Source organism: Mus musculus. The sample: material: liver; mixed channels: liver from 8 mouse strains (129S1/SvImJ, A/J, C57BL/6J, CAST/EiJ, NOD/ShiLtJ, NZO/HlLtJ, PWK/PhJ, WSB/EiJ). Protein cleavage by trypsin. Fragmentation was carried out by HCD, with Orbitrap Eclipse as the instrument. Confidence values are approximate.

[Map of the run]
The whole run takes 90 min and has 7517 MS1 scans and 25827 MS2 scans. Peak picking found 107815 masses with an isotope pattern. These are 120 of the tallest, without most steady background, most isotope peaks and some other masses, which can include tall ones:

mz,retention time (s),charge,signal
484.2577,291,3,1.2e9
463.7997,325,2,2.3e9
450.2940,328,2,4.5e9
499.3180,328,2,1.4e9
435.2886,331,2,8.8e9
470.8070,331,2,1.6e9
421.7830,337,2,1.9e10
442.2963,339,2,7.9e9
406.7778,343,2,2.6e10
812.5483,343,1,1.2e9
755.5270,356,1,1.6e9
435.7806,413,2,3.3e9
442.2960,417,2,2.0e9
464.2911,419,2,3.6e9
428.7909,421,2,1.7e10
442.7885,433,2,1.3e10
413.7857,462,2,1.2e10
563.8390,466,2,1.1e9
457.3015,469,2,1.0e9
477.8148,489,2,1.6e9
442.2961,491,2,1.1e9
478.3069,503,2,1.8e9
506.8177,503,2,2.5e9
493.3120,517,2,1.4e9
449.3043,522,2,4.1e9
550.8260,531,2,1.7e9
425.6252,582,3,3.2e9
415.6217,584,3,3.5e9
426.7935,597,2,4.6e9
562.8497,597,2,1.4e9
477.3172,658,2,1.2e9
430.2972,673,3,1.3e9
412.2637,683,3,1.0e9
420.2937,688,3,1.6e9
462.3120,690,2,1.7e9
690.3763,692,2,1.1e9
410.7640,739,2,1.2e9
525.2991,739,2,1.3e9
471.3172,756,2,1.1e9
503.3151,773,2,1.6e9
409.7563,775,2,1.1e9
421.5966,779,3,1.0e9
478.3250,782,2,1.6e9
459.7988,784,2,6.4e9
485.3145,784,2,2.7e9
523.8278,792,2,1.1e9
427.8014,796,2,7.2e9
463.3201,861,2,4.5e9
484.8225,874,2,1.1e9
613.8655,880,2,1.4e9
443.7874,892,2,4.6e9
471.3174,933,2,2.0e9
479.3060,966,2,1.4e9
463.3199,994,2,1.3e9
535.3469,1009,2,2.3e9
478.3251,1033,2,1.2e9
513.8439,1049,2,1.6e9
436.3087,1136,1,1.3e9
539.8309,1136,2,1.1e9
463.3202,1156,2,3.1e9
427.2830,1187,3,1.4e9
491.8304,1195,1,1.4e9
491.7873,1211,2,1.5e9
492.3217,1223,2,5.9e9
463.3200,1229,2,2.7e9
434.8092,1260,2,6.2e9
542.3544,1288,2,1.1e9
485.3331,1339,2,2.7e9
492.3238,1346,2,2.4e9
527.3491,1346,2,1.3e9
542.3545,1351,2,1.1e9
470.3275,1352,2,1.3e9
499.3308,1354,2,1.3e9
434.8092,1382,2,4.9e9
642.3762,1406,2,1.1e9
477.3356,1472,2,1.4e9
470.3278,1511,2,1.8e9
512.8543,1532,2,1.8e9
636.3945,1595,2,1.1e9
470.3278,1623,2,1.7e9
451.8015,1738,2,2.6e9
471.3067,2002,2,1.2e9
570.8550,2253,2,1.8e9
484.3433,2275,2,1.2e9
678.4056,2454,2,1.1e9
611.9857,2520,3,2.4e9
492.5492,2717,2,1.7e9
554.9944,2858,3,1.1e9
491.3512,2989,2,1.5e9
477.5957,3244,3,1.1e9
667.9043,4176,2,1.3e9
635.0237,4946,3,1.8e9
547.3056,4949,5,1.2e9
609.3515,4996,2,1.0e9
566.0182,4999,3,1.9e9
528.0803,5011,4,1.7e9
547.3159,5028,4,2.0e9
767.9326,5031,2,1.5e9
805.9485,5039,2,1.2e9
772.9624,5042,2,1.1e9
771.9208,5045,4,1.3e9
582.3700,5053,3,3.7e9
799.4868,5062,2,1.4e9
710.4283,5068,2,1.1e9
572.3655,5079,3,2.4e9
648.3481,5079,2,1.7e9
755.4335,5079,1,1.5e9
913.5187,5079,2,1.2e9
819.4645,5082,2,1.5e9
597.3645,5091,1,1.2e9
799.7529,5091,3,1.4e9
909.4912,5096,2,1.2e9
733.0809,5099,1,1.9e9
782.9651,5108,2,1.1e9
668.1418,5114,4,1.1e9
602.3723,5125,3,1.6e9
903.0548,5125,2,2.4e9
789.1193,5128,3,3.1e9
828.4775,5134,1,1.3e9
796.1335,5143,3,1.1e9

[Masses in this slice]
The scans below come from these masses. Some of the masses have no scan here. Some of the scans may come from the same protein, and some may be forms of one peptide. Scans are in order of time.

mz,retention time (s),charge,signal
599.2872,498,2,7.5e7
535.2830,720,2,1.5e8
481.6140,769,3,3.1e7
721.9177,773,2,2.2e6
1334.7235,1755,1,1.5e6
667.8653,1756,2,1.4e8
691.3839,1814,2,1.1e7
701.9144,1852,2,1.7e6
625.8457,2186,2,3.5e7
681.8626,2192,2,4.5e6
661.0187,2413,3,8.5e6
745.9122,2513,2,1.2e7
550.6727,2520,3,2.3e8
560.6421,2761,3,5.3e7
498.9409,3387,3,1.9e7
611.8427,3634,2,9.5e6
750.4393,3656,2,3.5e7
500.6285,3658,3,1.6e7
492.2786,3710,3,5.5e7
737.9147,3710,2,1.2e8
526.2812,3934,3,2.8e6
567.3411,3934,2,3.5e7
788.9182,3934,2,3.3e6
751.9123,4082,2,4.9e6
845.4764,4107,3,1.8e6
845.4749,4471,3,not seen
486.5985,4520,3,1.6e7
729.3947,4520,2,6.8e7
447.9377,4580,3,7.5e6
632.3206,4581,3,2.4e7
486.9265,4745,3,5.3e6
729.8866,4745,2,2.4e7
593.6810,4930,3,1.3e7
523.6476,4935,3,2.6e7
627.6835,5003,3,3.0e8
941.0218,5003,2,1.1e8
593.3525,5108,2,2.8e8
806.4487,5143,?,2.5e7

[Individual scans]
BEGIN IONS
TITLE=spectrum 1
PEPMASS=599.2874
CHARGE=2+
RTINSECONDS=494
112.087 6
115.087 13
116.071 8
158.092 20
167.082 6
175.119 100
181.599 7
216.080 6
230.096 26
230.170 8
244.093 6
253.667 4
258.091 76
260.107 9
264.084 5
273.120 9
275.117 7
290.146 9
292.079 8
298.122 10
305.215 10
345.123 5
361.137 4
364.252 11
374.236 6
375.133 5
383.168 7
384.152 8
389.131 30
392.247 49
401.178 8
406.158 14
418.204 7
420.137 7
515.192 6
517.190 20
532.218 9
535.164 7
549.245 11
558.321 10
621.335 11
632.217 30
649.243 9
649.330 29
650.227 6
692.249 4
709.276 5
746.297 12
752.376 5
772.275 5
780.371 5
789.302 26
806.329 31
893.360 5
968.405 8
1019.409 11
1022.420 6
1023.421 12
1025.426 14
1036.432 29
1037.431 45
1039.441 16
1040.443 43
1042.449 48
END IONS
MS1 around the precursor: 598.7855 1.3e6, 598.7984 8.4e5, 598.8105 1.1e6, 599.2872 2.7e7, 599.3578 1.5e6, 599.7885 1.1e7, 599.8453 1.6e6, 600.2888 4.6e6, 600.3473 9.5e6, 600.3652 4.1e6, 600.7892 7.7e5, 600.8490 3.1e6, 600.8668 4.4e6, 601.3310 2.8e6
Call: [TMTpro]-SPC[Carbamidomethyl]MQDR, probability 99%
Identified fragments:
112.087	R-NH3 immonium
158.092	y1-NH3
175.119	y1
273.120	y2-NH3
290.146	y2
305.215	intact tag
364.252	a1
375.133	internal MQD
389.131	internal PC[Carbamidomethyl]M
392.247	b1
401.178	y3-NH3
418.204	y3
420.137	internal C[Carbamidomethyl]MQ
517.190	internal PC[Carbamidomethyl]MQ
532.218	y4-NH3
535.164	internal C[Carbamidomethyl]MQD
549.245	y4
621.335	a3
632.217	internal PC[Carbamidomethyl]MQD
649.330	b3
692.249	y5-NH3
709.276	y5
752.376	a4
780.371	b4
789.302	y6-NH3
806.329	y6

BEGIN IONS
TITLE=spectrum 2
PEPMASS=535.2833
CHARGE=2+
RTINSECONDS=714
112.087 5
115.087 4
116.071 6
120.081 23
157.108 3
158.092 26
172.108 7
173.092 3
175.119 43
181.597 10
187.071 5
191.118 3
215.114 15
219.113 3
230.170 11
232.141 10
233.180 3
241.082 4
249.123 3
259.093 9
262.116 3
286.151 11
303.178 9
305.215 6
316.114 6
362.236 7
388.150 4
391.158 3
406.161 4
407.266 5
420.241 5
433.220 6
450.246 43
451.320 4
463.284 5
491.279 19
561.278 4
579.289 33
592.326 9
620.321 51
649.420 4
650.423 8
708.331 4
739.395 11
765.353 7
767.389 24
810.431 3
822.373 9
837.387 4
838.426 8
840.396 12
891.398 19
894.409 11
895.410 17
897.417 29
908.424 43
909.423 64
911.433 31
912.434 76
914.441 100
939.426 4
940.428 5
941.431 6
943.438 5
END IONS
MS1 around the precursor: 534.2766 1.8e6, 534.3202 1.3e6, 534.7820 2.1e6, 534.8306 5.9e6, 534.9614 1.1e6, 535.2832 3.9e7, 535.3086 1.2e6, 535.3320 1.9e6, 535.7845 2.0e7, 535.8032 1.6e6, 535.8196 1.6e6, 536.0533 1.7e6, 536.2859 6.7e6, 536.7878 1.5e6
Call: [TMTpro]-GEEFAGR, probability 99%
Identified fragments:
112.087	R-NH3 immonium
120.081	F immonium
157.108	y1-H2O
158.092	y1-NH3
175.119	y1
215.114	y2-NH3
232.141	y2
286.151	y3-NH3
303.178	y3
305.215	intact tag
362.236	b1
388.150	internal EEF-H2O
406.161	internal EEF
433.220	y4-NH3
450.246	y4
463.284	a2
491.279	b2
561.278	y5-H2O
579.289	y5
592.326	a3
620.321	b3
708.331	y6
739.395	a4
767.389	b4
810.431	a5
838.426	b5

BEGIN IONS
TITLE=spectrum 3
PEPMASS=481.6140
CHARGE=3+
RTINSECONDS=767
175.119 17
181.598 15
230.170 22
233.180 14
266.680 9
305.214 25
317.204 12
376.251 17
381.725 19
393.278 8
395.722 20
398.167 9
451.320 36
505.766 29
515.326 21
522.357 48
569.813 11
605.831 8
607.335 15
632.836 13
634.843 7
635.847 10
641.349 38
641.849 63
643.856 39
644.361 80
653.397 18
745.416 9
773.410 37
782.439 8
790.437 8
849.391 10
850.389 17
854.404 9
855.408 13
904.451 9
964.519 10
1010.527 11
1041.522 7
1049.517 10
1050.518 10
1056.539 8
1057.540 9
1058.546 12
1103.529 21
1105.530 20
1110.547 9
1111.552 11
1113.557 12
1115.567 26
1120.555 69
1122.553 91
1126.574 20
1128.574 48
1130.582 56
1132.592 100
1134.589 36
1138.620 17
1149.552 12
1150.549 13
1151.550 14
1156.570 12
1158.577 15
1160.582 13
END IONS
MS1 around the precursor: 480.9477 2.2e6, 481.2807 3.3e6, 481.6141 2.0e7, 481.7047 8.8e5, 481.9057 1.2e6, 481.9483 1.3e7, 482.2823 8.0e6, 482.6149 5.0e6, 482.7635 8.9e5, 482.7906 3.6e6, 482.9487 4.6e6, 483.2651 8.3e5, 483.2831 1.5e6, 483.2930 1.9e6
Call: [TMTpro]-AREEMAK[TMTpro], probability 99%
Identified fragments:
266.680	b2++
305.214	intact tag
376.251	b1
395.722	b4++
451.320	y1
515.326	b2-NH3
522.357	y2
653.397	y3
773.410	b4-NH3
782.439	y4
790.437	b4
904.451	b5-NH3

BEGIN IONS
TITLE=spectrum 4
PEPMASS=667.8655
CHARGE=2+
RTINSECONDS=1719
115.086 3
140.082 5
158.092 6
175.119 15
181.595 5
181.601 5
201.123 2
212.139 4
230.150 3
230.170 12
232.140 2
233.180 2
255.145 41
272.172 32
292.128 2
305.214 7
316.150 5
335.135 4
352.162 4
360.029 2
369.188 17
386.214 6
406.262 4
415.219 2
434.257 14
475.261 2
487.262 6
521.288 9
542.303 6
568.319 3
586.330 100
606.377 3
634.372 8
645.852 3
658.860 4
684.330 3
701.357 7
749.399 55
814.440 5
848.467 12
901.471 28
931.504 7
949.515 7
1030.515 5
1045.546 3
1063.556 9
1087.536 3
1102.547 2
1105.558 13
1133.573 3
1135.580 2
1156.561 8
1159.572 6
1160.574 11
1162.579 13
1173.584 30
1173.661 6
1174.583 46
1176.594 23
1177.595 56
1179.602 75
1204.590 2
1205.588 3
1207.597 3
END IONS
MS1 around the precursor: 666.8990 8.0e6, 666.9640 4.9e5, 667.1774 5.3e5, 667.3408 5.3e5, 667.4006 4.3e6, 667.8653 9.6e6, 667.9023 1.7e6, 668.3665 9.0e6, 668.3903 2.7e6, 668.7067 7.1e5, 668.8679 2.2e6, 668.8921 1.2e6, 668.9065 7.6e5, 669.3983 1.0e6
Call: [TMTpro]-ESLDVTNPR, probability 99%
Identified fragments:
158.092	y1-NH3
175.119	y1
201.123	internal SL
255.145	y2-NH3
272.172	y2
305.214	intact tag
316.150	internal SLD
369.188	y3-NH3
386.214	y3
406.262	a1
415.219	internal SLDV
434.257	b1
487.262	y4
521.288	b2
568.319	y5-H2O
586.330	y5
606.377	a3
634.372	b3
658.860	p-H2O++
684.330	y6-NH3
701.357	y6
749.399	b4
814.440	y7
848.467	b5
901.471	y8
931.504	b6-H2O
949.515	b6
1045.546	b7-H2O
1063.556	b7

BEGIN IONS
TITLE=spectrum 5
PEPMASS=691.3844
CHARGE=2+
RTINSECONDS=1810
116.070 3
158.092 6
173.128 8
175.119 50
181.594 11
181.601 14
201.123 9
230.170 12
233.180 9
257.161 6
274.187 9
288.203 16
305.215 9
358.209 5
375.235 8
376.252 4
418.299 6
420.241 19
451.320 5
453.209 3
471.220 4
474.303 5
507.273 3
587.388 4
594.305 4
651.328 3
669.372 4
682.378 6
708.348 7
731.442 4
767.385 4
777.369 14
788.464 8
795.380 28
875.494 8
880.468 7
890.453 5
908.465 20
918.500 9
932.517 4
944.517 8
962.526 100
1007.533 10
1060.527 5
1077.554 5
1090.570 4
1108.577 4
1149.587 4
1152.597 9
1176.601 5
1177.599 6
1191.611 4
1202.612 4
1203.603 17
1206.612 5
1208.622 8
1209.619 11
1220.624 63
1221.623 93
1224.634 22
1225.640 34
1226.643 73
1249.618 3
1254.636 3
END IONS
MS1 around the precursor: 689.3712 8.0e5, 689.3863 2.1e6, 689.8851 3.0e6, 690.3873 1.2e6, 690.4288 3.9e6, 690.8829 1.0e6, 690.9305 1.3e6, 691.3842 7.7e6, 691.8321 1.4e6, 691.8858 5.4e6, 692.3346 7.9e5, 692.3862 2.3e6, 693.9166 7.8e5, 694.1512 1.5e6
Call: [TMTpro]-DSSGGSLVTVR, probability 99%
Identified fragments:
158.092	y1-NH3
173.128	internal SL-CO
175.119	y1
201.123	internal SL
257.161	y2-NH3
274.187	y2
305.215	intact tag
358.209	y3-NH3
375.235	y3
420.241	b1
474.303	y4
507.273	b2
587.388	y5
594.305	b3
651.328	b4
682.378	p-H2O++
708.348	b5
731.442	y7
767.385	a6
777.369	b6-H2O
788.464	y8
795.380	b6
875.494	y9
880.468	a7
890.453	b7-H2O
908.465	b7
944.517	y10-H2O
962.526	y10
1007.533	b8
1090.570	b9-H2O
1108.577	b9

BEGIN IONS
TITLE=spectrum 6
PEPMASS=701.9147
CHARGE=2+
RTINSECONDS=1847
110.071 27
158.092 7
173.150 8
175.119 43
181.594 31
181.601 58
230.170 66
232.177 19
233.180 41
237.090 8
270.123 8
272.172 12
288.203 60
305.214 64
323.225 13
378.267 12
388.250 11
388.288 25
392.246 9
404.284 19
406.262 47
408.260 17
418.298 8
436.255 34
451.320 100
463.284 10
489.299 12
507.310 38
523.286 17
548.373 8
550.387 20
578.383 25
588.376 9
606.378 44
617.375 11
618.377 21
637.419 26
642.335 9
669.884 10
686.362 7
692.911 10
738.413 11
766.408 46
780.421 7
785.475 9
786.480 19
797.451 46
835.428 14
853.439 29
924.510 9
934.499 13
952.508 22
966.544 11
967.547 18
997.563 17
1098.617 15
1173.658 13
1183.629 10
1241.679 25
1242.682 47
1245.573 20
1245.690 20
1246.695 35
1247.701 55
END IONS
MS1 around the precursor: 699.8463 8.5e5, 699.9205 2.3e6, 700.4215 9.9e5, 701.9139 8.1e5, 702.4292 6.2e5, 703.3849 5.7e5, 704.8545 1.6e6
Call: [TMTpro]-TTVC[Carbamidomethyl]SVK[TMTpro], probability 99%
Identified fragments:
305.214	intact tag
378.267	a1
406.262	b1
451.320	y1
489.299	b2-H2O
507.310	b2
550.387	y2
578.383	a3
606.378	b3
637.419	y3
692.911	p-H2O++
738.413	a4
766.408	b4
780.421	y4-NH3
797.451	y4
835.428	b5-H2O
853.439	b5
924.510	a6
934.499	b6-H2O
952.508	b6
997.563	y6

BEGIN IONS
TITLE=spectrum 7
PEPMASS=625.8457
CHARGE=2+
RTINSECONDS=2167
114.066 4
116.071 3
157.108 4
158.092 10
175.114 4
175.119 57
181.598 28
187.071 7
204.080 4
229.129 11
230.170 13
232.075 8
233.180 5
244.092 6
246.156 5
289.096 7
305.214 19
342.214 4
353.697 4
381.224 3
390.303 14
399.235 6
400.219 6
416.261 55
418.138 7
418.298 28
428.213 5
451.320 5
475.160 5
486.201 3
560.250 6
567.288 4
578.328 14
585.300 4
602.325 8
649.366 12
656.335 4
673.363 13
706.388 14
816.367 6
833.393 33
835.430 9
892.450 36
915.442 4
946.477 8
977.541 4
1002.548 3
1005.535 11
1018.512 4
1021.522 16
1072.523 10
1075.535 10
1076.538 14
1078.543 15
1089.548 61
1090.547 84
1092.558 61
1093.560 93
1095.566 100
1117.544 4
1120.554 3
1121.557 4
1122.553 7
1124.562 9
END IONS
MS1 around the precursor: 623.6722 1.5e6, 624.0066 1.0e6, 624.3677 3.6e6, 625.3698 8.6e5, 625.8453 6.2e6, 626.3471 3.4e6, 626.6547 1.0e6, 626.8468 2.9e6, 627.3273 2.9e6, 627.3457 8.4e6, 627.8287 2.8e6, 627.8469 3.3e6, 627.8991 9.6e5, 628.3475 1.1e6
Call: [TMTpro]-IC[Carbamidomethyl]AGEGLAR, probability 99%
Identified fragments:
157.108	y1-H2O
158.092	y1-NH3
175.119	y1
229.129	y2-NH3
244.092	internal GEG
246.156	y2
289.096	internal C[Carbamidomethyl]AG
305.214	intact tag
342.214	y3-NH3
390.303	a1
399.235	y4-NH3
416.261	y4
418.138	internal C[Carbamidomethyl]AGE
418.298	b1
578.328	b2
585.300	y6-NH3
602.325	y6
649.366	b3
656.335	y7-NH3
673.363	y7
706.388	b4
816.367	y8-NH3
833.393	y8
835.430	b5
892.450	b6
977.541	a7
1005.535	b7

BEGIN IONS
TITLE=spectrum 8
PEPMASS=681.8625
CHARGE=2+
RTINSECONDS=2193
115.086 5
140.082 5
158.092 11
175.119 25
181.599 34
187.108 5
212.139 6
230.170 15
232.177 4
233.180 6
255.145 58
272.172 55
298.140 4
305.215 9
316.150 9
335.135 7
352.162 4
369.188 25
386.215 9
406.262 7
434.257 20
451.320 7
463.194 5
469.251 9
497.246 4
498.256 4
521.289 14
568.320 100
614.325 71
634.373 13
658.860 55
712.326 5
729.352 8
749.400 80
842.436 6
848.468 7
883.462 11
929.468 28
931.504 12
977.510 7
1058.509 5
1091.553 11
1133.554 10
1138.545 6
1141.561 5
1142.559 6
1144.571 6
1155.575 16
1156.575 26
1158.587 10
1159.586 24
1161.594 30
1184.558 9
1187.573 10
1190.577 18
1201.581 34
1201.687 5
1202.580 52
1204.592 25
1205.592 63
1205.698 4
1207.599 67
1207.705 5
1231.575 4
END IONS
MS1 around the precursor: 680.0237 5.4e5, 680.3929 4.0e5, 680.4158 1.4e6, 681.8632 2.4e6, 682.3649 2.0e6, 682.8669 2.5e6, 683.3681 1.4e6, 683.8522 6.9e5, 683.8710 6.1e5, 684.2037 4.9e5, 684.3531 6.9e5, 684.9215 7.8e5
Compared with scan 4, the neutral mass is about 27.99 Da heavier. The peaks in common include that scan's b1, b2, b3, b4, b5, y1, y2 and y3. Moved by the same mass: that scan's b6 to 977.510, b7 to 1091.553, y5 to 614.325, y6 to 729.352, y7 to 842.436.
Call: [TMTpro]-ESLDVT[Formyl]NPR, probability 90%
Identified fragments:
158.092	y1-NH3
175.119	y1
255.145	y2-NH3
272.172	y2
298.140	internal SLD-H2O
305.215	intact tag
316.150	internal SLD
369.188	y3-NH3
386.215	y3
406.262	a1
434.257	b1
497.246	y4-H2O
521.289	b2
614.325	y5
634.373	b3
712.326	y6-NH3
729.352	y6
749.400	b4
842.436	y7
848.468	b5
929.468	y8
977.510	b6
1091.553	b7

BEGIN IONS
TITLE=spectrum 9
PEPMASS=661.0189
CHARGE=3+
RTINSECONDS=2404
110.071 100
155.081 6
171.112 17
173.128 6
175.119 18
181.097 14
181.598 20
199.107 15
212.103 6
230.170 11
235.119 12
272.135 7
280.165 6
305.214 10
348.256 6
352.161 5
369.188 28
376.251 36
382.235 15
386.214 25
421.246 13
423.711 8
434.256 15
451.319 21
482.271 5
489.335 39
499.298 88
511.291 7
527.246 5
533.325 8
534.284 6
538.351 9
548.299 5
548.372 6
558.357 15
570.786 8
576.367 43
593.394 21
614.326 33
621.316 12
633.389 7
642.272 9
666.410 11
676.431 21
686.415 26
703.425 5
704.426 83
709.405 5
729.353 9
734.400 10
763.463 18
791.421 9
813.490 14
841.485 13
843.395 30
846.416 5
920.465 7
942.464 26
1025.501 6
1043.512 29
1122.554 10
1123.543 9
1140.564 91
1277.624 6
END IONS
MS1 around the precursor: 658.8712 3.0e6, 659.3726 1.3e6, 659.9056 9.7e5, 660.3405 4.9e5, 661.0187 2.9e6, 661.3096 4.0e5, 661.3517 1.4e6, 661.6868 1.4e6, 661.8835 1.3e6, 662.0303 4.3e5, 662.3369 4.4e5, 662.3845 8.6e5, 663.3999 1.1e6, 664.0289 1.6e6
Call: [TMTpro]-ALSQHPTVNDDLPNR, probability 99%
Identified fragments:
110.071	H immonium
171.112	internal PT-CO
175.119	y1
181.097	internal PT-H2O
199.107	internal PT
212.103	internal PN
235.119	internal HP
272.135	y2-NH3
305.214	intact tag
348.256	a1
369.188	y3-NH3
376.251	b1
386.214	y3
421.246	b5++
482.271	y4-NH3
489.335	b2
499.298	y4
511.291	b7-H2O++
527.246	internal PTVND
548.372	a3
558.357	b3-H2O
570.786	y10++
576.367	b3
614.326	y5
642.272	internal PTVNDD
676.431	a4
686.415	b4-H2O
704.426	b4
729.353	y6
813.490	a5
841.485	b5
843.395	y7
942.464	y8
1025.501	y9-H2O
1043.512	y9
1122.554	y10-H2O
1123.543	y10-NH3
1140.564	y10
1277.624	y11

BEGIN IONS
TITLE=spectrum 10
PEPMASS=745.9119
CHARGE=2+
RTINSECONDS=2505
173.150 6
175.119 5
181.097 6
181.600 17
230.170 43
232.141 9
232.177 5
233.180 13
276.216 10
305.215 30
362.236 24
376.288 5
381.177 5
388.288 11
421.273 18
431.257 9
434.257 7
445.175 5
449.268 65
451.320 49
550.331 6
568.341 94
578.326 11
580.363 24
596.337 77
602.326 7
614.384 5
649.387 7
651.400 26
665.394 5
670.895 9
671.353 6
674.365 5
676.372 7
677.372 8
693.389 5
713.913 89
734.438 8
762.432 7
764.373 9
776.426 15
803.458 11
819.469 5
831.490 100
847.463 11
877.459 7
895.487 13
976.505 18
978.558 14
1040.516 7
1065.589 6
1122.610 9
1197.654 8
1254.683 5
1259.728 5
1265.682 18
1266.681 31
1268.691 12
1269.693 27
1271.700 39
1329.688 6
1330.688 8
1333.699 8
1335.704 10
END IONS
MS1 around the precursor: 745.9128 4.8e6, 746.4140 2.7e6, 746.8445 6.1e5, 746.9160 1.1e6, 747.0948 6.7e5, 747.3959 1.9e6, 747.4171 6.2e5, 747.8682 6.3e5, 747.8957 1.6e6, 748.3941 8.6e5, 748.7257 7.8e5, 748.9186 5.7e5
Call: [TMTpro]-GSFPM[Oxidation]AEK[TMTpro], probability 99%
Identified fragments:
305.215	intact tag
362.236	b1
421.273	a2
431.257	b2-H2O
445.175	internal PM[Oxidation]AE
449.268	b2
451.320	y1
568.341	a3
578.326	b3-H2O
580.363	y2
596.337	b3
651.400	y3
665.394	a4
693.389	b4
713.913	p-CH4SO++
734.438	y4-CH4SO
776.426	b5-CH4SO
831.490	y5-CH4SO
847.463	b6-CH4SO
895.487	y5
976.505	b7-CH4SO
978.558	y6-CH4SO
1065.589	y7-CH4SO

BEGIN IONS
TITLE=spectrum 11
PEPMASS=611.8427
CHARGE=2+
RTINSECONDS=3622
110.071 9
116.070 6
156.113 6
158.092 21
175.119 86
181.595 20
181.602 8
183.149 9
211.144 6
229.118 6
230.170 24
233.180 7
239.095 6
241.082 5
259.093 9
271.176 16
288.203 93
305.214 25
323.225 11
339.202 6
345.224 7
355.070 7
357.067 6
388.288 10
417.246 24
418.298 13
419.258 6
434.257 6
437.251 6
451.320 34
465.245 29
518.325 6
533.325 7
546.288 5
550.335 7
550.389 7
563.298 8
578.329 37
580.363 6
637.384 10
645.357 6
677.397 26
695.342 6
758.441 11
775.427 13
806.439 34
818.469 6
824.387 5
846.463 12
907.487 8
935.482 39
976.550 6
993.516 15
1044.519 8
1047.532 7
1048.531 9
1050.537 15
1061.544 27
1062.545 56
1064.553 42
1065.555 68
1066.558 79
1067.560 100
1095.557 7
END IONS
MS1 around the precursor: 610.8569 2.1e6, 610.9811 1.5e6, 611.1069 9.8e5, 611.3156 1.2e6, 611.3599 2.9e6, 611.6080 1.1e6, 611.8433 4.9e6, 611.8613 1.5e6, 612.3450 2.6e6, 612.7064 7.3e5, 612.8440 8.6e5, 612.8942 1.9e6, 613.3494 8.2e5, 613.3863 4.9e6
Call: [TMTpro]-C[Carbamidomethyl]LVEELR, probability 99%
Identified fragments:
158.092	y1-NH3
175.119	y1
271.176	y2-NH3
288.203	y2
305.214	intact tag
417.246	y3
437.251	a1
465.245	b1
546.288	y4
550.335	a2
578.329	b2
645.357	y5
677.397	b3
758.441	y6
806.439	b4
907.487	a5
935.482	b5

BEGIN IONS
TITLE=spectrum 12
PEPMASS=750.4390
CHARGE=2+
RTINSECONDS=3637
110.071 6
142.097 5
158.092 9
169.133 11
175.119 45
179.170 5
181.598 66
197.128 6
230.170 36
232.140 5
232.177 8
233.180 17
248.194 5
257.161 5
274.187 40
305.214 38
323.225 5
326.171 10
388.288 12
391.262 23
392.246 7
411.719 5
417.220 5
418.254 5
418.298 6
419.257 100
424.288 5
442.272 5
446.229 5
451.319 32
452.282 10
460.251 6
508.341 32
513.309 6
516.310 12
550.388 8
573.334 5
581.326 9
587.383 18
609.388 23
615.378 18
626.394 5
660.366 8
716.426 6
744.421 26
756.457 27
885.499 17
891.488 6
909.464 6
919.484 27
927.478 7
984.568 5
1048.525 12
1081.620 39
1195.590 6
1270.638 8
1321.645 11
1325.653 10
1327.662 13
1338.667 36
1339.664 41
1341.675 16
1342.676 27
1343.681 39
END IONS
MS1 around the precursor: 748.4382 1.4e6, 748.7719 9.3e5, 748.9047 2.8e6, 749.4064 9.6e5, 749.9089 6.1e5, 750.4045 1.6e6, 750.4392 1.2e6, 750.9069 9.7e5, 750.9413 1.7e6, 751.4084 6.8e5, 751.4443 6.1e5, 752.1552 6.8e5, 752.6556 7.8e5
Call: [TMTpro]-NPVEFTGK[TMTpro], probability 99%
Identified fragments:
305.214	intact tag
326.171	internal PVE
391.262	a1
419.257	b1
451.319	y1
508.341	y2
516.310	b2
587.383	a3
609.388	y3
615.378	b3
716.426	a4
744.421	b4
756.457	y4
885.499	y5
891.488	b5
984.568	y6
1081.620	y7
Another precursor seems to contribute: [TMTpro]-FEGTTSLGEVR [z=2] - y1 175.119, y2 274.187, y4 460.251, y5 573.334, b2 581.326, y6 660.366, y9 919.484, b6 927.478, y10 1048.525

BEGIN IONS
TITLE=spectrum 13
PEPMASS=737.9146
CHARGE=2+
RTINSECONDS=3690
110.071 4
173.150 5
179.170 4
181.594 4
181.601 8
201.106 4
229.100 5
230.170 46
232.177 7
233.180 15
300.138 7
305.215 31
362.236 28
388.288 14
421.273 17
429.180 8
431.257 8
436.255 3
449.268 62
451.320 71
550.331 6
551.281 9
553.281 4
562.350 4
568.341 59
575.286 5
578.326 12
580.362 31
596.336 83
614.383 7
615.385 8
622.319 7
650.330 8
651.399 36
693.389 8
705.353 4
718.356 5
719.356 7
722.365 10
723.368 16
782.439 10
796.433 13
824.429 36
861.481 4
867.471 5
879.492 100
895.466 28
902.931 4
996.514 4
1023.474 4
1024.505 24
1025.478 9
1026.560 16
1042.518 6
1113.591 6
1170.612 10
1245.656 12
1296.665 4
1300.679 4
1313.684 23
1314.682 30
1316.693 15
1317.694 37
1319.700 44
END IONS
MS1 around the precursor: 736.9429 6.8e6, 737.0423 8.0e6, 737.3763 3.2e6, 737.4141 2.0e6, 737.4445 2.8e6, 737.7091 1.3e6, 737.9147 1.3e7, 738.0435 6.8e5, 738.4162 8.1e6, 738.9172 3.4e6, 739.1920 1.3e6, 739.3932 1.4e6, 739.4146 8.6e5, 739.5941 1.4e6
Compared with scan 10, the neutral mass is about 15.99 Da lighter. The peaks in common include that scan's b1, b2, b3, b4, y1, y2 and y3. Moved by the same mass: scan 10's y5 to 879.492.
Call: [TMTpro]-GSFPMAEK[TMTpro], probability 99%
Identified fragments:
201.106	internal PM-CO
229.100	internal PM
300.138	internal PMA
305.215	intact tag
362.236	b1
421.273	a2
429.180	internal PMAE
431.257	b2-H2O
449.268	b2
451.320	y1
562.350	y2-H2O
568.341	a3
578.326	b3-H2O
580.362	y2
596.336	b3
651.399	y3
693.389	b4
782.439	y4
796.433	a5
824.429	b5
861.481	y5-H2O
867.471	a6
879.492	y5
895.466	b6
996.514	a7
1024.505	b7
1026.560	y6
1113.591	y7

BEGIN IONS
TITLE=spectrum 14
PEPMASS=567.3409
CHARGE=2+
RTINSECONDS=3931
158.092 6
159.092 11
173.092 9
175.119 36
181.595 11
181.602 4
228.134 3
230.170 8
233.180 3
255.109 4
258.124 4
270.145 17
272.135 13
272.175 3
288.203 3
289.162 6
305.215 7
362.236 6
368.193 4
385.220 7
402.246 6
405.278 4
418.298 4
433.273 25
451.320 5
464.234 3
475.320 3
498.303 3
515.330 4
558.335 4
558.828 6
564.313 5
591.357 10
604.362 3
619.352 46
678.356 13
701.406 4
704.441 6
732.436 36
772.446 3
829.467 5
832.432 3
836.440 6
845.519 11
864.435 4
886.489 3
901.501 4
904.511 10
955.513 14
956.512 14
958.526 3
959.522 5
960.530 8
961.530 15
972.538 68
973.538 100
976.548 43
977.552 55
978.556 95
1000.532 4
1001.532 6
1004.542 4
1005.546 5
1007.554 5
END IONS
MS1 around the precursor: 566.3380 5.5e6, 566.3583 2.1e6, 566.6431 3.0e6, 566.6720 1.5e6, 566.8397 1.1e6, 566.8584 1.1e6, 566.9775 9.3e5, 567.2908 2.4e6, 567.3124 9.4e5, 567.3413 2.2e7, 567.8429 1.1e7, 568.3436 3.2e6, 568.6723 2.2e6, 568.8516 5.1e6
Call: [TMTpro]-GAWILNR, probability 99%
Identified fragments:
158.092	y1-NH3
159.092	W immonium
175.119	y1
272.135	y2-NH3
289.162	y2
305.215	intact tag
362.236	b1
385.220	y3-NH3
402.246	y3
405.278	a2
433.273	b2
498.303	y4-NH3
515.330	y4
558.335	p-H2O++
558.828	p-NH3++
591.357	a3
619.352	b3
701.406	y5
704.441	a4
732.436	b4
772.446	y6
845.519	b5

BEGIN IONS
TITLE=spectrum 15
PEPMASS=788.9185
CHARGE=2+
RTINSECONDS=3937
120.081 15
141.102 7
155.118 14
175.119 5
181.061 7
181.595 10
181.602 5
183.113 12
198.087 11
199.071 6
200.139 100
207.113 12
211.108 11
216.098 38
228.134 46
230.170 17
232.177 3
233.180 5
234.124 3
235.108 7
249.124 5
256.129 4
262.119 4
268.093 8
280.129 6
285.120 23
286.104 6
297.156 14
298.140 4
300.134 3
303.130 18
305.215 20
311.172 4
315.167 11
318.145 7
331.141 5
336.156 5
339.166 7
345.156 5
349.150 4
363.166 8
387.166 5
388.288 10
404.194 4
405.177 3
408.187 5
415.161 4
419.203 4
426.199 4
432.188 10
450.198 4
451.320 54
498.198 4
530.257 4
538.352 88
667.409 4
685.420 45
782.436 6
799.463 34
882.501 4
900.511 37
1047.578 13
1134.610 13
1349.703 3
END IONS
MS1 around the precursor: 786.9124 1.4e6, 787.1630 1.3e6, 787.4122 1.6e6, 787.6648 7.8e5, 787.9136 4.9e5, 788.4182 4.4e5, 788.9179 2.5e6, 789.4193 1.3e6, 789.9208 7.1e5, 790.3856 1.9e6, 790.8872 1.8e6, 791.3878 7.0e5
Call: NISQSFTNFSK[TMTpro], probability 99%
Identified fragments:
120.081	F immonium
198.087	internal SQ-H2O
200.139	a2
207.113	internal SF-CO
211.108	b2-NH3
216.098	internal SQ
228.134	b2
234.124	internal NF-CO
235.108	internal SF
249.124	internal FT
262.119	internal NF
285.120	internal SQS-H2O
297.156	b3-H2O
298.140	b3-NH3
303.130	internal SQS
305.215	intact tag
315.167	b3
318.145	internal SFT-H2O
331.141	internal NFS-H2O
336.156	internal SFT
345.156	internal QSF-H2O
349.150	internal NFS
363.166	internal QSF
426.199	b4-NH3
450.198	internal SQSF
451.320	y1
530.257	b5
538.352	y2
667.409	y3-H2O
685.420	y3
782.436	y4-NH3
799.463	y4
882.501	y5-H2O
900.511	y5
1047.578	y6
1134.610	y7
1349.703	y9

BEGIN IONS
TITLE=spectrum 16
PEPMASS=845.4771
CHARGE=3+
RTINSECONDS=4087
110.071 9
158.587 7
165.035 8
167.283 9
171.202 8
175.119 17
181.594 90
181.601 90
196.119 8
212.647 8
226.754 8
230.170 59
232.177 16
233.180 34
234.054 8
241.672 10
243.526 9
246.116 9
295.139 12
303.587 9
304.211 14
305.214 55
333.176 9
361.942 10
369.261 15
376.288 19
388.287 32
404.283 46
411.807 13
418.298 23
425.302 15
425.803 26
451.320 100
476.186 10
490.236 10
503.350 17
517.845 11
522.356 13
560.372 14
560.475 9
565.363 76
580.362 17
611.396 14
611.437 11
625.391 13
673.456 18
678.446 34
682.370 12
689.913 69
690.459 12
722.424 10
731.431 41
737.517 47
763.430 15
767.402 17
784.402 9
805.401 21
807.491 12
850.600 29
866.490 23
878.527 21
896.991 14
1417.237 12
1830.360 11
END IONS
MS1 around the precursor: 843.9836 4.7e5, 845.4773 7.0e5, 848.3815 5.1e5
Call: [TMTpro]-K[TMTpro]LPSQSEM[Oxidation]MAEINK[TMTpro], probability 95%
Identified fragments:
305.214	intact tag
369.261	b1++
425.803	b2++
451.320	y1
517.845	b4++
565.363	y2
625.391	b6++
678.446	y3
689.913	b7++
737.517	b1
763.430	b8++
807.491	y4
850.600	b2
878.527	y5

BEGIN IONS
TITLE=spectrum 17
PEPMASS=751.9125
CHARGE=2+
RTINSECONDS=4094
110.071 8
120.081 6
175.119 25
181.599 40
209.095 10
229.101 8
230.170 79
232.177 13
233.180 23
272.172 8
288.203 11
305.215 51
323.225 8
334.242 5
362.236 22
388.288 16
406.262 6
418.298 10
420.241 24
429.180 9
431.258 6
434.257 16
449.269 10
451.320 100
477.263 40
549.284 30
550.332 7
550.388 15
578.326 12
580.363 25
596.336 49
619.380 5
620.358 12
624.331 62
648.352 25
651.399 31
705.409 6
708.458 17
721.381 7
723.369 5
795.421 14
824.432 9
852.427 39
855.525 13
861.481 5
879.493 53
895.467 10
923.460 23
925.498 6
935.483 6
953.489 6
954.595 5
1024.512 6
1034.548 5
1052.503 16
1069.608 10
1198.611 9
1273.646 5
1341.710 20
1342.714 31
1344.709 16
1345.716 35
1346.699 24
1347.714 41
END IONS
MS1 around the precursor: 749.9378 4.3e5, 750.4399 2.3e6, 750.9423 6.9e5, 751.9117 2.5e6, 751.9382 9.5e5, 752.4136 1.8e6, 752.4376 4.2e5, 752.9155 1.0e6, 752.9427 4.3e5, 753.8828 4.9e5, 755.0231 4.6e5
Compared with scan 13, the neutral mass is about 28.00 Da heavier. Shared peaks include scan 13's b1, y1, y2, y3 and y5. Moved by the same mass: that scan's b2 to 477.263, b3 to 624.331, b4 to 721.381, b5 to 852.427, b6 to 923.460.
Call: [TMTpro]-GS[Formyl]FPMAEK[TMTpro], probability 85%
Identified fragments:
120.081	F immonium
305.215	intact tag
334.242	a1
362.236	b1
429.180	internal PMAE
449.269	a2
451.320	y1
477.263	b2
580.363	y2
596.336	a3
624.331	b3
651.399	y3
721.381	b4
824.432	a5
852.427	b5
861.481	y5-H2O
879.493	y5
895.467	a6
923.460	b6
1024.512	a7
1052.503	b7

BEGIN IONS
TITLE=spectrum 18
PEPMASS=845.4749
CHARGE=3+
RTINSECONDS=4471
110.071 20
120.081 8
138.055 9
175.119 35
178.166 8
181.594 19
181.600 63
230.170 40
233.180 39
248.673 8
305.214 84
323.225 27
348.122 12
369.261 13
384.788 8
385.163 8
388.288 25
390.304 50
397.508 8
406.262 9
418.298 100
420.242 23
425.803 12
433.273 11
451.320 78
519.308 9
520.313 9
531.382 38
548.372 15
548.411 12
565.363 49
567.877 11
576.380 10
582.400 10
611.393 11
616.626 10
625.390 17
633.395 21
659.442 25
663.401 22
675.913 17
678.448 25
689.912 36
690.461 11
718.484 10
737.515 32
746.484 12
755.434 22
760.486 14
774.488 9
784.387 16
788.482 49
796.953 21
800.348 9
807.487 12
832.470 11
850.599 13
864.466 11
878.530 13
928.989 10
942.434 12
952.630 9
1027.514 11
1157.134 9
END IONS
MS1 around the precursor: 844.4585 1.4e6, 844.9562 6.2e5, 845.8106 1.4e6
The same precursor as scan 16, but 6 min later. A modification may sit on another residue here, which would move the fragments between the two sites. The peaks in common include that scan's b2++, b6++, b7++, y1, y2, y3, y4 and y5.
Call: [TMTpro]-K[TMTpro]LPSQSEMM[Oxidation]AEINK[TMTpro], probability 95%
Identified fragments:
305.214	intact tag
348.122	internal SEM
369.261	b1++
425.803	b2++
451.320	y1
565.363	y2
625.390	b6++
678.448	y3
689.912	b7++
737.515	b1
755.434	b8++
807.487	y4
850.599	b2
864.466	b10++
878.530	y5
928.989	b11++

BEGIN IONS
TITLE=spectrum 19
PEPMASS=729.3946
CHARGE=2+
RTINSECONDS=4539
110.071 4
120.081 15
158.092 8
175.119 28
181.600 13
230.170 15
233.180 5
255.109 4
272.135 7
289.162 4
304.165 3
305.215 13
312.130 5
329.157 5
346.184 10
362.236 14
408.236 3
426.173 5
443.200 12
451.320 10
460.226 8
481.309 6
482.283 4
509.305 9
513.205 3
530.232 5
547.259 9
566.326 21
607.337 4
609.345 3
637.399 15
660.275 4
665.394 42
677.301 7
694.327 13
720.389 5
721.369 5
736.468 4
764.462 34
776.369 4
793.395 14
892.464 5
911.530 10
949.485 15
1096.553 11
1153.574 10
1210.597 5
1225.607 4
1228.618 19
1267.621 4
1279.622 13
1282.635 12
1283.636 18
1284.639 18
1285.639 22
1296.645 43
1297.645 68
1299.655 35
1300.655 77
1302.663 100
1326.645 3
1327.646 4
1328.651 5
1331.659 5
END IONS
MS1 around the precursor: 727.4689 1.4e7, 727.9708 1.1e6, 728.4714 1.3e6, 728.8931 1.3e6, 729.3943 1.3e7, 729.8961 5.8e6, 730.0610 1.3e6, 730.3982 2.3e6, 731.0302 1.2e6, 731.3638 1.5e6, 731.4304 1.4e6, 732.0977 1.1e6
Call: [TMTpro]-GFGVVFSNGNR, probability 99%
Identified fragments:
120.081	F immonium
158.092	y1-NH3
175.119	y1
272.135	y2-NH3
289.162	y2
304.165	internal FGV
305.215	intact tag
329.157	y3-NH3
346.184	y3
362.236	b1
443.200	y4-NH3
460.226	y4
481.309	a2
509.305	b2
530.232	y5-NH3
547.259	y5
566.326	b3
637.399	a4
665.394	b4
677.301	y6-NH3
694.327	y6
720.389	p-H2O++
736.468	a5
764.462	b5
776.369	y7-NH3
793.395	y7
892.464	y8
911.530	b6
949.485	y9
1096.553	y10

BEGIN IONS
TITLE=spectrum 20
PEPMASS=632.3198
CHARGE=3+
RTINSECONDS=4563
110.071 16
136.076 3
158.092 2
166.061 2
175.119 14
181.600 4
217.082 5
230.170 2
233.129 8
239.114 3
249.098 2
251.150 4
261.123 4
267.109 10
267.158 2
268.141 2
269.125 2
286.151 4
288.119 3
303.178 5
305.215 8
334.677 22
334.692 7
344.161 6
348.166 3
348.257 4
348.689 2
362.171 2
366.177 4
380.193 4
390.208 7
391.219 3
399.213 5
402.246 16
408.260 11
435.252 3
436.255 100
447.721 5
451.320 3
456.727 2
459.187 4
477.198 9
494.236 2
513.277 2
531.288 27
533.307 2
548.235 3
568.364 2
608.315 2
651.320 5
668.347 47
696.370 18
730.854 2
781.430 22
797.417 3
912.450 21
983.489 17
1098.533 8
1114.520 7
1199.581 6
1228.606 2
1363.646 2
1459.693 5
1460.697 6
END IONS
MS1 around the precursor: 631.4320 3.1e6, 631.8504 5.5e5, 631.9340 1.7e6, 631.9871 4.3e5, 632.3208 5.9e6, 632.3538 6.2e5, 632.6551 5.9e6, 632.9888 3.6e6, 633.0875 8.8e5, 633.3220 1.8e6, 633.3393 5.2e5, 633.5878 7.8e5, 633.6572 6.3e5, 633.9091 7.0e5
Call: [TMTpro]-MPYTDAMIHEVQR, probability 99%
Identified fragments:
110.071	H immonium
136.076	Y immonium
158.092	y1-NH3
175.119	y1
217.082	internal TD
233.129	internal PY-CO
239.114	internal HE-CO
249.098	internal HE-H2O
251.150	internal IH
261.123	internal PY
267.109	internal HE
286.151	y2-NH3
288.119	internal TDA
303.178	y2
305.215	intact tag
334.677	y5++
344.161	internal PYT-H2O
348.166	internal HEV-H2O
362.171	internal PYT
366.177	internal HEV
380.193	internal IHE
391.219	y6++
402.246	y3
408.260	a1
436.255	b1
477.198	internal PYTD
494.236	internal HEVQ
513.277	y4-H2O
531.288	y4
533.307	b2
548.235	internal PYTDA
651.320	y5-NH3
668.347	y5
696.370	b3
781.430	y6
797.417	b4
912.450	b5
983.489	b6
1098.533	y9
1114.520	b7
1199.581	y10
1459.693	y12
1460.697	y12 M+1

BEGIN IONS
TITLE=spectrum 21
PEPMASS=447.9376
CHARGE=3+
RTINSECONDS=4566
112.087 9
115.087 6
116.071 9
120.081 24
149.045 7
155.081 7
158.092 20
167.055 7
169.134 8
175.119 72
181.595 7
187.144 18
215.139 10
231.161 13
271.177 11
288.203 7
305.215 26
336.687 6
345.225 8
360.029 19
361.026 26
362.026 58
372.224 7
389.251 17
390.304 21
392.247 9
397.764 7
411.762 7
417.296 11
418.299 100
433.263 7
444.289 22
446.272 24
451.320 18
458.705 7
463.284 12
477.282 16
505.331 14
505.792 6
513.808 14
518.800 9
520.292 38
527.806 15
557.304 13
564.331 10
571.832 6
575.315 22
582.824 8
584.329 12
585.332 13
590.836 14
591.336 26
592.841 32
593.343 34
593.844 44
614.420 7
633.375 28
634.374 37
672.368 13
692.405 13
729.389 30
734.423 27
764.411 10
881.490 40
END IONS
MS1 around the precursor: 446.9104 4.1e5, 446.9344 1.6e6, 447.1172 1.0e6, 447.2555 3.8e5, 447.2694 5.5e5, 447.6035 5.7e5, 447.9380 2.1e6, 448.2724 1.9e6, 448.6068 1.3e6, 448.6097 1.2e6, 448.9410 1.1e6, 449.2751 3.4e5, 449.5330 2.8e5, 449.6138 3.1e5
Call: [TMTpro]-RFTLMTLR, probability 99%
Identified fragments:
112.087	R-NH3 immonium
120.081	F immonium
158.092	y1-NH3
175.119	y1
231.161	b1++
271.177	y2-NH3
288.203	y2
305.215	intact tag
372.224	y3-NH3
389.251	y3
411.762	b4++
477.282	b5++
518.800	b6-H2O++
520.292	y4
527.806	b6++
633.375	y5
692.405	b3-NH3
734.423	y6
881.490	y7

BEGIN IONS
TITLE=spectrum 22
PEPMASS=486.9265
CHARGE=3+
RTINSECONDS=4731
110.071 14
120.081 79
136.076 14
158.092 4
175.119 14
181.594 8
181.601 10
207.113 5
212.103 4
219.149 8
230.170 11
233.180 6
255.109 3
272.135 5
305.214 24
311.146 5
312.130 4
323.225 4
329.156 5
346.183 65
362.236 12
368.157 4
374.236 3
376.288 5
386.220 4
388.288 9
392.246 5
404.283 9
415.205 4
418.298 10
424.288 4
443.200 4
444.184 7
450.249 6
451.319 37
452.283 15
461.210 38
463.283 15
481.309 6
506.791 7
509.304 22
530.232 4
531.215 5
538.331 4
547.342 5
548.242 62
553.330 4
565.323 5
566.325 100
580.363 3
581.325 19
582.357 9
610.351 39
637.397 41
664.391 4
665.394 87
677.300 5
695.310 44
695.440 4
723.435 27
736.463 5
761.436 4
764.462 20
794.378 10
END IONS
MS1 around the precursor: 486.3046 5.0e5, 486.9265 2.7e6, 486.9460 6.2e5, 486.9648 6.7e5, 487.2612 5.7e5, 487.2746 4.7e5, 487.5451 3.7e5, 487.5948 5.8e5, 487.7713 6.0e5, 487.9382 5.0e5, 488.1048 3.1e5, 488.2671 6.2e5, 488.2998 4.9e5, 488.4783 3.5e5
Against scan 19, this peptide measures about 0.98 Da heavier. Recurring here: that scan's b1, b2, b3, b4, b5, y1 and y3. Moved by the same mass: that scan's y4 to 461.210, y5 to 548.242, y6 to 695.310, y7 to 794.378.
Call: [TMTpro]-GFGVVFSN[Deamidated]GNR, probability 99%
Identified fragments:
120.081	F immonium
158.092	y1-NH3
175.119	y1
272.135	y2-NH3
305.214	intact tag
329.156	y3-NH3
346.183	y3
362.236	b1
443.200	y4-H2O
444.184	y4-NH3
461.210	y4
481.309	a2
509.304	b2
530.232	y5-H2O
531.215	y5-NH3
538.331	a3
548.242	y5
566.325	b3
637.397	a4
665.394	b4
677.300	y6-H2O
695.310	y6
736.463	a5
764.462	b5
794.378	y7

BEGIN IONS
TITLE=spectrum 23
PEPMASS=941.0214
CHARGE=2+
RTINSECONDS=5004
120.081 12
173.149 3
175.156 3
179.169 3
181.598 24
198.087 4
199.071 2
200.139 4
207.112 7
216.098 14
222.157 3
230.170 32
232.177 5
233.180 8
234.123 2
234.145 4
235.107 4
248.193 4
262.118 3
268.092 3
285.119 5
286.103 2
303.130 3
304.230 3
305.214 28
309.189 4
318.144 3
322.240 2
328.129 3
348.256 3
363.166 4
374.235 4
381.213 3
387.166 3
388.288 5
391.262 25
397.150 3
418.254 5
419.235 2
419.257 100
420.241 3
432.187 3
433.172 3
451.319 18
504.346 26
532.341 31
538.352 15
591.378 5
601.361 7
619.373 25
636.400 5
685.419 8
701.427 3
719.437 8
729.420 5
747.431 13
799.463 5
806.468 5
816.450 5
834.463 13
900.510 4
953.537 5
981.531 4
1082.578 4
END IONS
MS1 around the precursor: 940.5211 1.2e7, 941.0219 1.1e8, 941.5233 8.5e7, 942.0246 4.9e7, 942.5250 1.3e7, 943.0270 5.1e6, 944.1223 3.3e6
Compared with scan 15, the neutral mass is about 304.21 Da heavier. Shared peaks include that scan's y1, y2, y3, y4 and y5. Moved by the same mass: that scan's b2 to 532.341, b3 to 619.373, b5 to 834.463.
Call: [TMTpro]-NISQSFTNFSK[TMTpro], probability 99%
Identified fragments:
120.081	F immonium
198.087	internal SQ-H2O
207.112	internal SF-CO
216.098	internal SQ
234.123	internal NF-CO
235.107	internal SF
262.118	internal NF
285.119	internal SQS-H2O
303.130	internal SQS
305.214	intact tag
363.166	internal QSF
391.262	a1
419.257	b1
451.319	y1
504.346	a2
532.341	b2
538.352	y2
591.378	a3
601.361	b3-H2O
619.373	b3
685.419	y3
719.437	a4
729.420	b4-H2O
747.431	b4
799.463	y4
806.468	a5
816.450	b5-H2O
834.463	b5
900.510	y5
953.537	a6
981.531	b6
1082.578	b7

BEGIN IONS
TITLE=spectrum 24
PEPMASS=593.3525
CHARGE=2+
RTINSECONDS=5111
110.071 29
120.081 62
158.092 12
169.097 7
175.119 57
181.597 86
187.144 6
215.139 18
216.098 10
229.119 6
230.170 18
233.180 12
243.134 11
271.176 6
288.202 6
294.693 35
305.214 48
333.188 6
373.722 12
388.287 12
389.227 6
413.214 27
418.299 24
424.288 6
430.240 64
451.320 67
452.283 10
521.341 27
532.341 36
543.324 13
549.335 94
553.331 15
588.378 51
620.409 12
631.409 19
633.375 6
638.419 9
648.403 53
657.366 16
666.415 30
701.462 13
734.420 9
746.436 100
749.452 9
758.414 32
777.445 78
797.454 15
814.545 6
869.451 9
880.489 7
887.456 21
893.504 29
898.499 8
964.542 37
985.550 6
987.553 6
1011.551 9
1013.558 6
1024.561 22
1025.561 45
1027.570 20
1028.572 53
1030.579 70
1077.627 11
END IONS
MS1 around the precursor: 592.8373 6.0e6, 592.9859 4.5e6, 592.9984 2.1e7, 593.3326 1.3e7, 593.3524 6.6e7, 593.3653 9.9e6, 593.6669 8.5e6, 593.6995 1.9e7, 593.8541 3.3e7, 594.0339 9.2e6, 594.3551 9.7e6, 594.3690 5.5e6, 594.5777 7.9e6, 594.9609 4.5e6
Relative to scan 21, this peptide measures about 156.10 Da lighter. Recurring here: scan 21's y1, y2, y5 and y6.
Call: [TMTpro]-FTLMTLR, probability 99%
Identified fragments:
120.081	F immonium
158.092	y1-NH3
175.119	y1
271.176	y2-NH3
288.202	y2
305.214	intact tag
424.288	a1
452.283	b1
553.331	b2
633.375	y5
638.419	a3
648.403	b3-H2O
666.415	b3
734.420	y6
797.454	b4
880.489	b5-H2O
898.499	b5

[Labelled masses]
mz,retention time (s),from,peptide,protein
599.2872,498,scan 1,[TMTpro]-SPC[Carbamidomethyl]MQDR,Cyp2c29 (or a close relative)
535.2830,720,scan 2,[TMTpro]-GEEFAGR,Cyp2c29 (or a close relative)
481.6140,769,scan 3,[TMTpro]-AREEMAK[TMTpro],Fmo5
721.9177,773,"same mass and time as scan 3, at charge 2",[TMTpro]-AREEMAK[TMTpro],Fmo5
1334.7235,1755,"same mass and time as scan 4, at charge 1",[TMTpro]-ESLDVTNPR,Cyp2c29 (or a close relative)
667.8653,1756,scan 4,[TMTpro]-ESLDVTNPR,Cyp2c29 (or a close relative)
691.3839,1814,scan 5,[TMTpro]-DSSGGSLVTVR,Fmo5
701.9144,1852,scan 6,[TMTpro]-TTVC[Carbamidomethyl]SVK[TMTpro],Fmo5
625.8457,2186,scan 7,[TMTpro]-IC[Carbamidomethyl]AGEGLAR,Cyp2c29 (or a close relative)
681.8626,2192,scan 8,[TMTpro]-ESLDVT[Formyl]NPR,Cyp2c29 (or a close relative)
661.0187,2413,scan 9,[TMTpro]-ALSQHPTVNDDLPNR,Fmo5
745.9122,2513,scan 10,[TMTpro]-GSFPM[Oxidation]AEK[TMTpro],Cyp2c29
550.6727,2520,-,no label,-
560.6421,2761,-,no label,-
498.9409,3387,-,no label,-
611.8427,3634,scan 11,[TMTpro]-C[Carbamidomethyl]LVEELR,Cyp2c29 (or a close relative)
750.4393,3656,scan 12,[TMTpro]-NPVEFTGK[TMTpro],Fmo5
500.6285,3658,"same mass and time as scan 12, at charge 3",[TMTpro]-NPVEFTGK[TMTpro],Fmo5
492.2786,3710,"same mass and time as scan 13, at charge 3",[TMTpro]-GSFPMAEK[TMTpro],Cyp2c29
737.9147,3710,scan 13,[TMTpro]-GSFPMAEK[TMTpro],Cyp2c29
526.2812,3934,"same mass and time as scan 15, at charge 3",NISQSFTNFSK[TMTpro],Cyp2c29
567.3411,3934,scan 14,[TMTpro]-GAWILNR,Fmo5
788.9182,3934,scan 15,NISQSFTNFSK[TMTpro],Cyp2c29
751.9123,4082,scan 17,[TMTpro]-GS[Formyl]FPMAEK[TMTpro],Cyp2c29
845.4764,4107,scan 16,[TMTpro]-K[TMTpro]LPSQSEM[Oxidation]MAEINK[TMTpro],Fmo5
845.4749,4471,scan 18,[TMTpro]-K[TMTpro]LPSQSEMM[Oxidation]AEINK[TMTpro],Fmo5
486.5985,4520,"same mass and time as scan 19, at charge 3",[TMTpro]-GFGVVFSNGNR,Cyp2c29
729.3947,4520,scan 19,[TMTpro]-GFGVVFSNGNR,Cyp2c29
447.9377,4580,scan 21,[TMTpro]-RFTLMTLR,Cyp2c29 (or a close relative)
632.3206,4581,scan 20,[TMTpro]-MPYTDAMIHEVQR,Cyp2c29 (or a close relative)
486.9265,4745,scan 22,[TMTpro]-GFGVVFSN[Deamidated]GNR,Cyp2c29
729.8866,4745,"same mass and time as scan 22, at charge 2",[TMTpro]-GFGVVFSN[Deamidated]GNR,Cyp2c29
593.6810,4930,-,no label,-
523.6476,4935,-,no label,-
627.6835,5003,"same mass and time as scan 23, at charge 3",[TMTpro]-NISQSFTNFSK[TMTpro],Cyp2c29
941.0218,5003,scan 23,[TMTpro]-NISQSFTNFSK[TMTpro],Cyp2c29
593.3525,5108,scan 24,[TMTpro]-FTLMTLR,Cyp2c29 (or a close relative)
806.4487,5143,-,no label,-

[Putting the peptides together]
- Scans 1, 2, 4, 7, 8, 10, 11, 13, 15, 17, 19, 20, 21, 22, 23 and 24: 11 peptides of Cytochrome P450 2C29 (Cyp2c29, Q64458). These scans cover residues 49-59, 91-105, 109-119, 125-132, 151-157, 253-261, 336-342, 345-357 and 434-442 of its 490 residues. 8 of the peptides could also come from a close relative.
- Scans 3, 5, 6, 9, 12, 14, 16 and 18: 7 peptides of Flavin-containing monooxygenase 5 (Fmo5, P97872). These scans cover residues 109-115, 179-186, 218-224, 278-292, 398-418 and 507-517 of its 533 residues.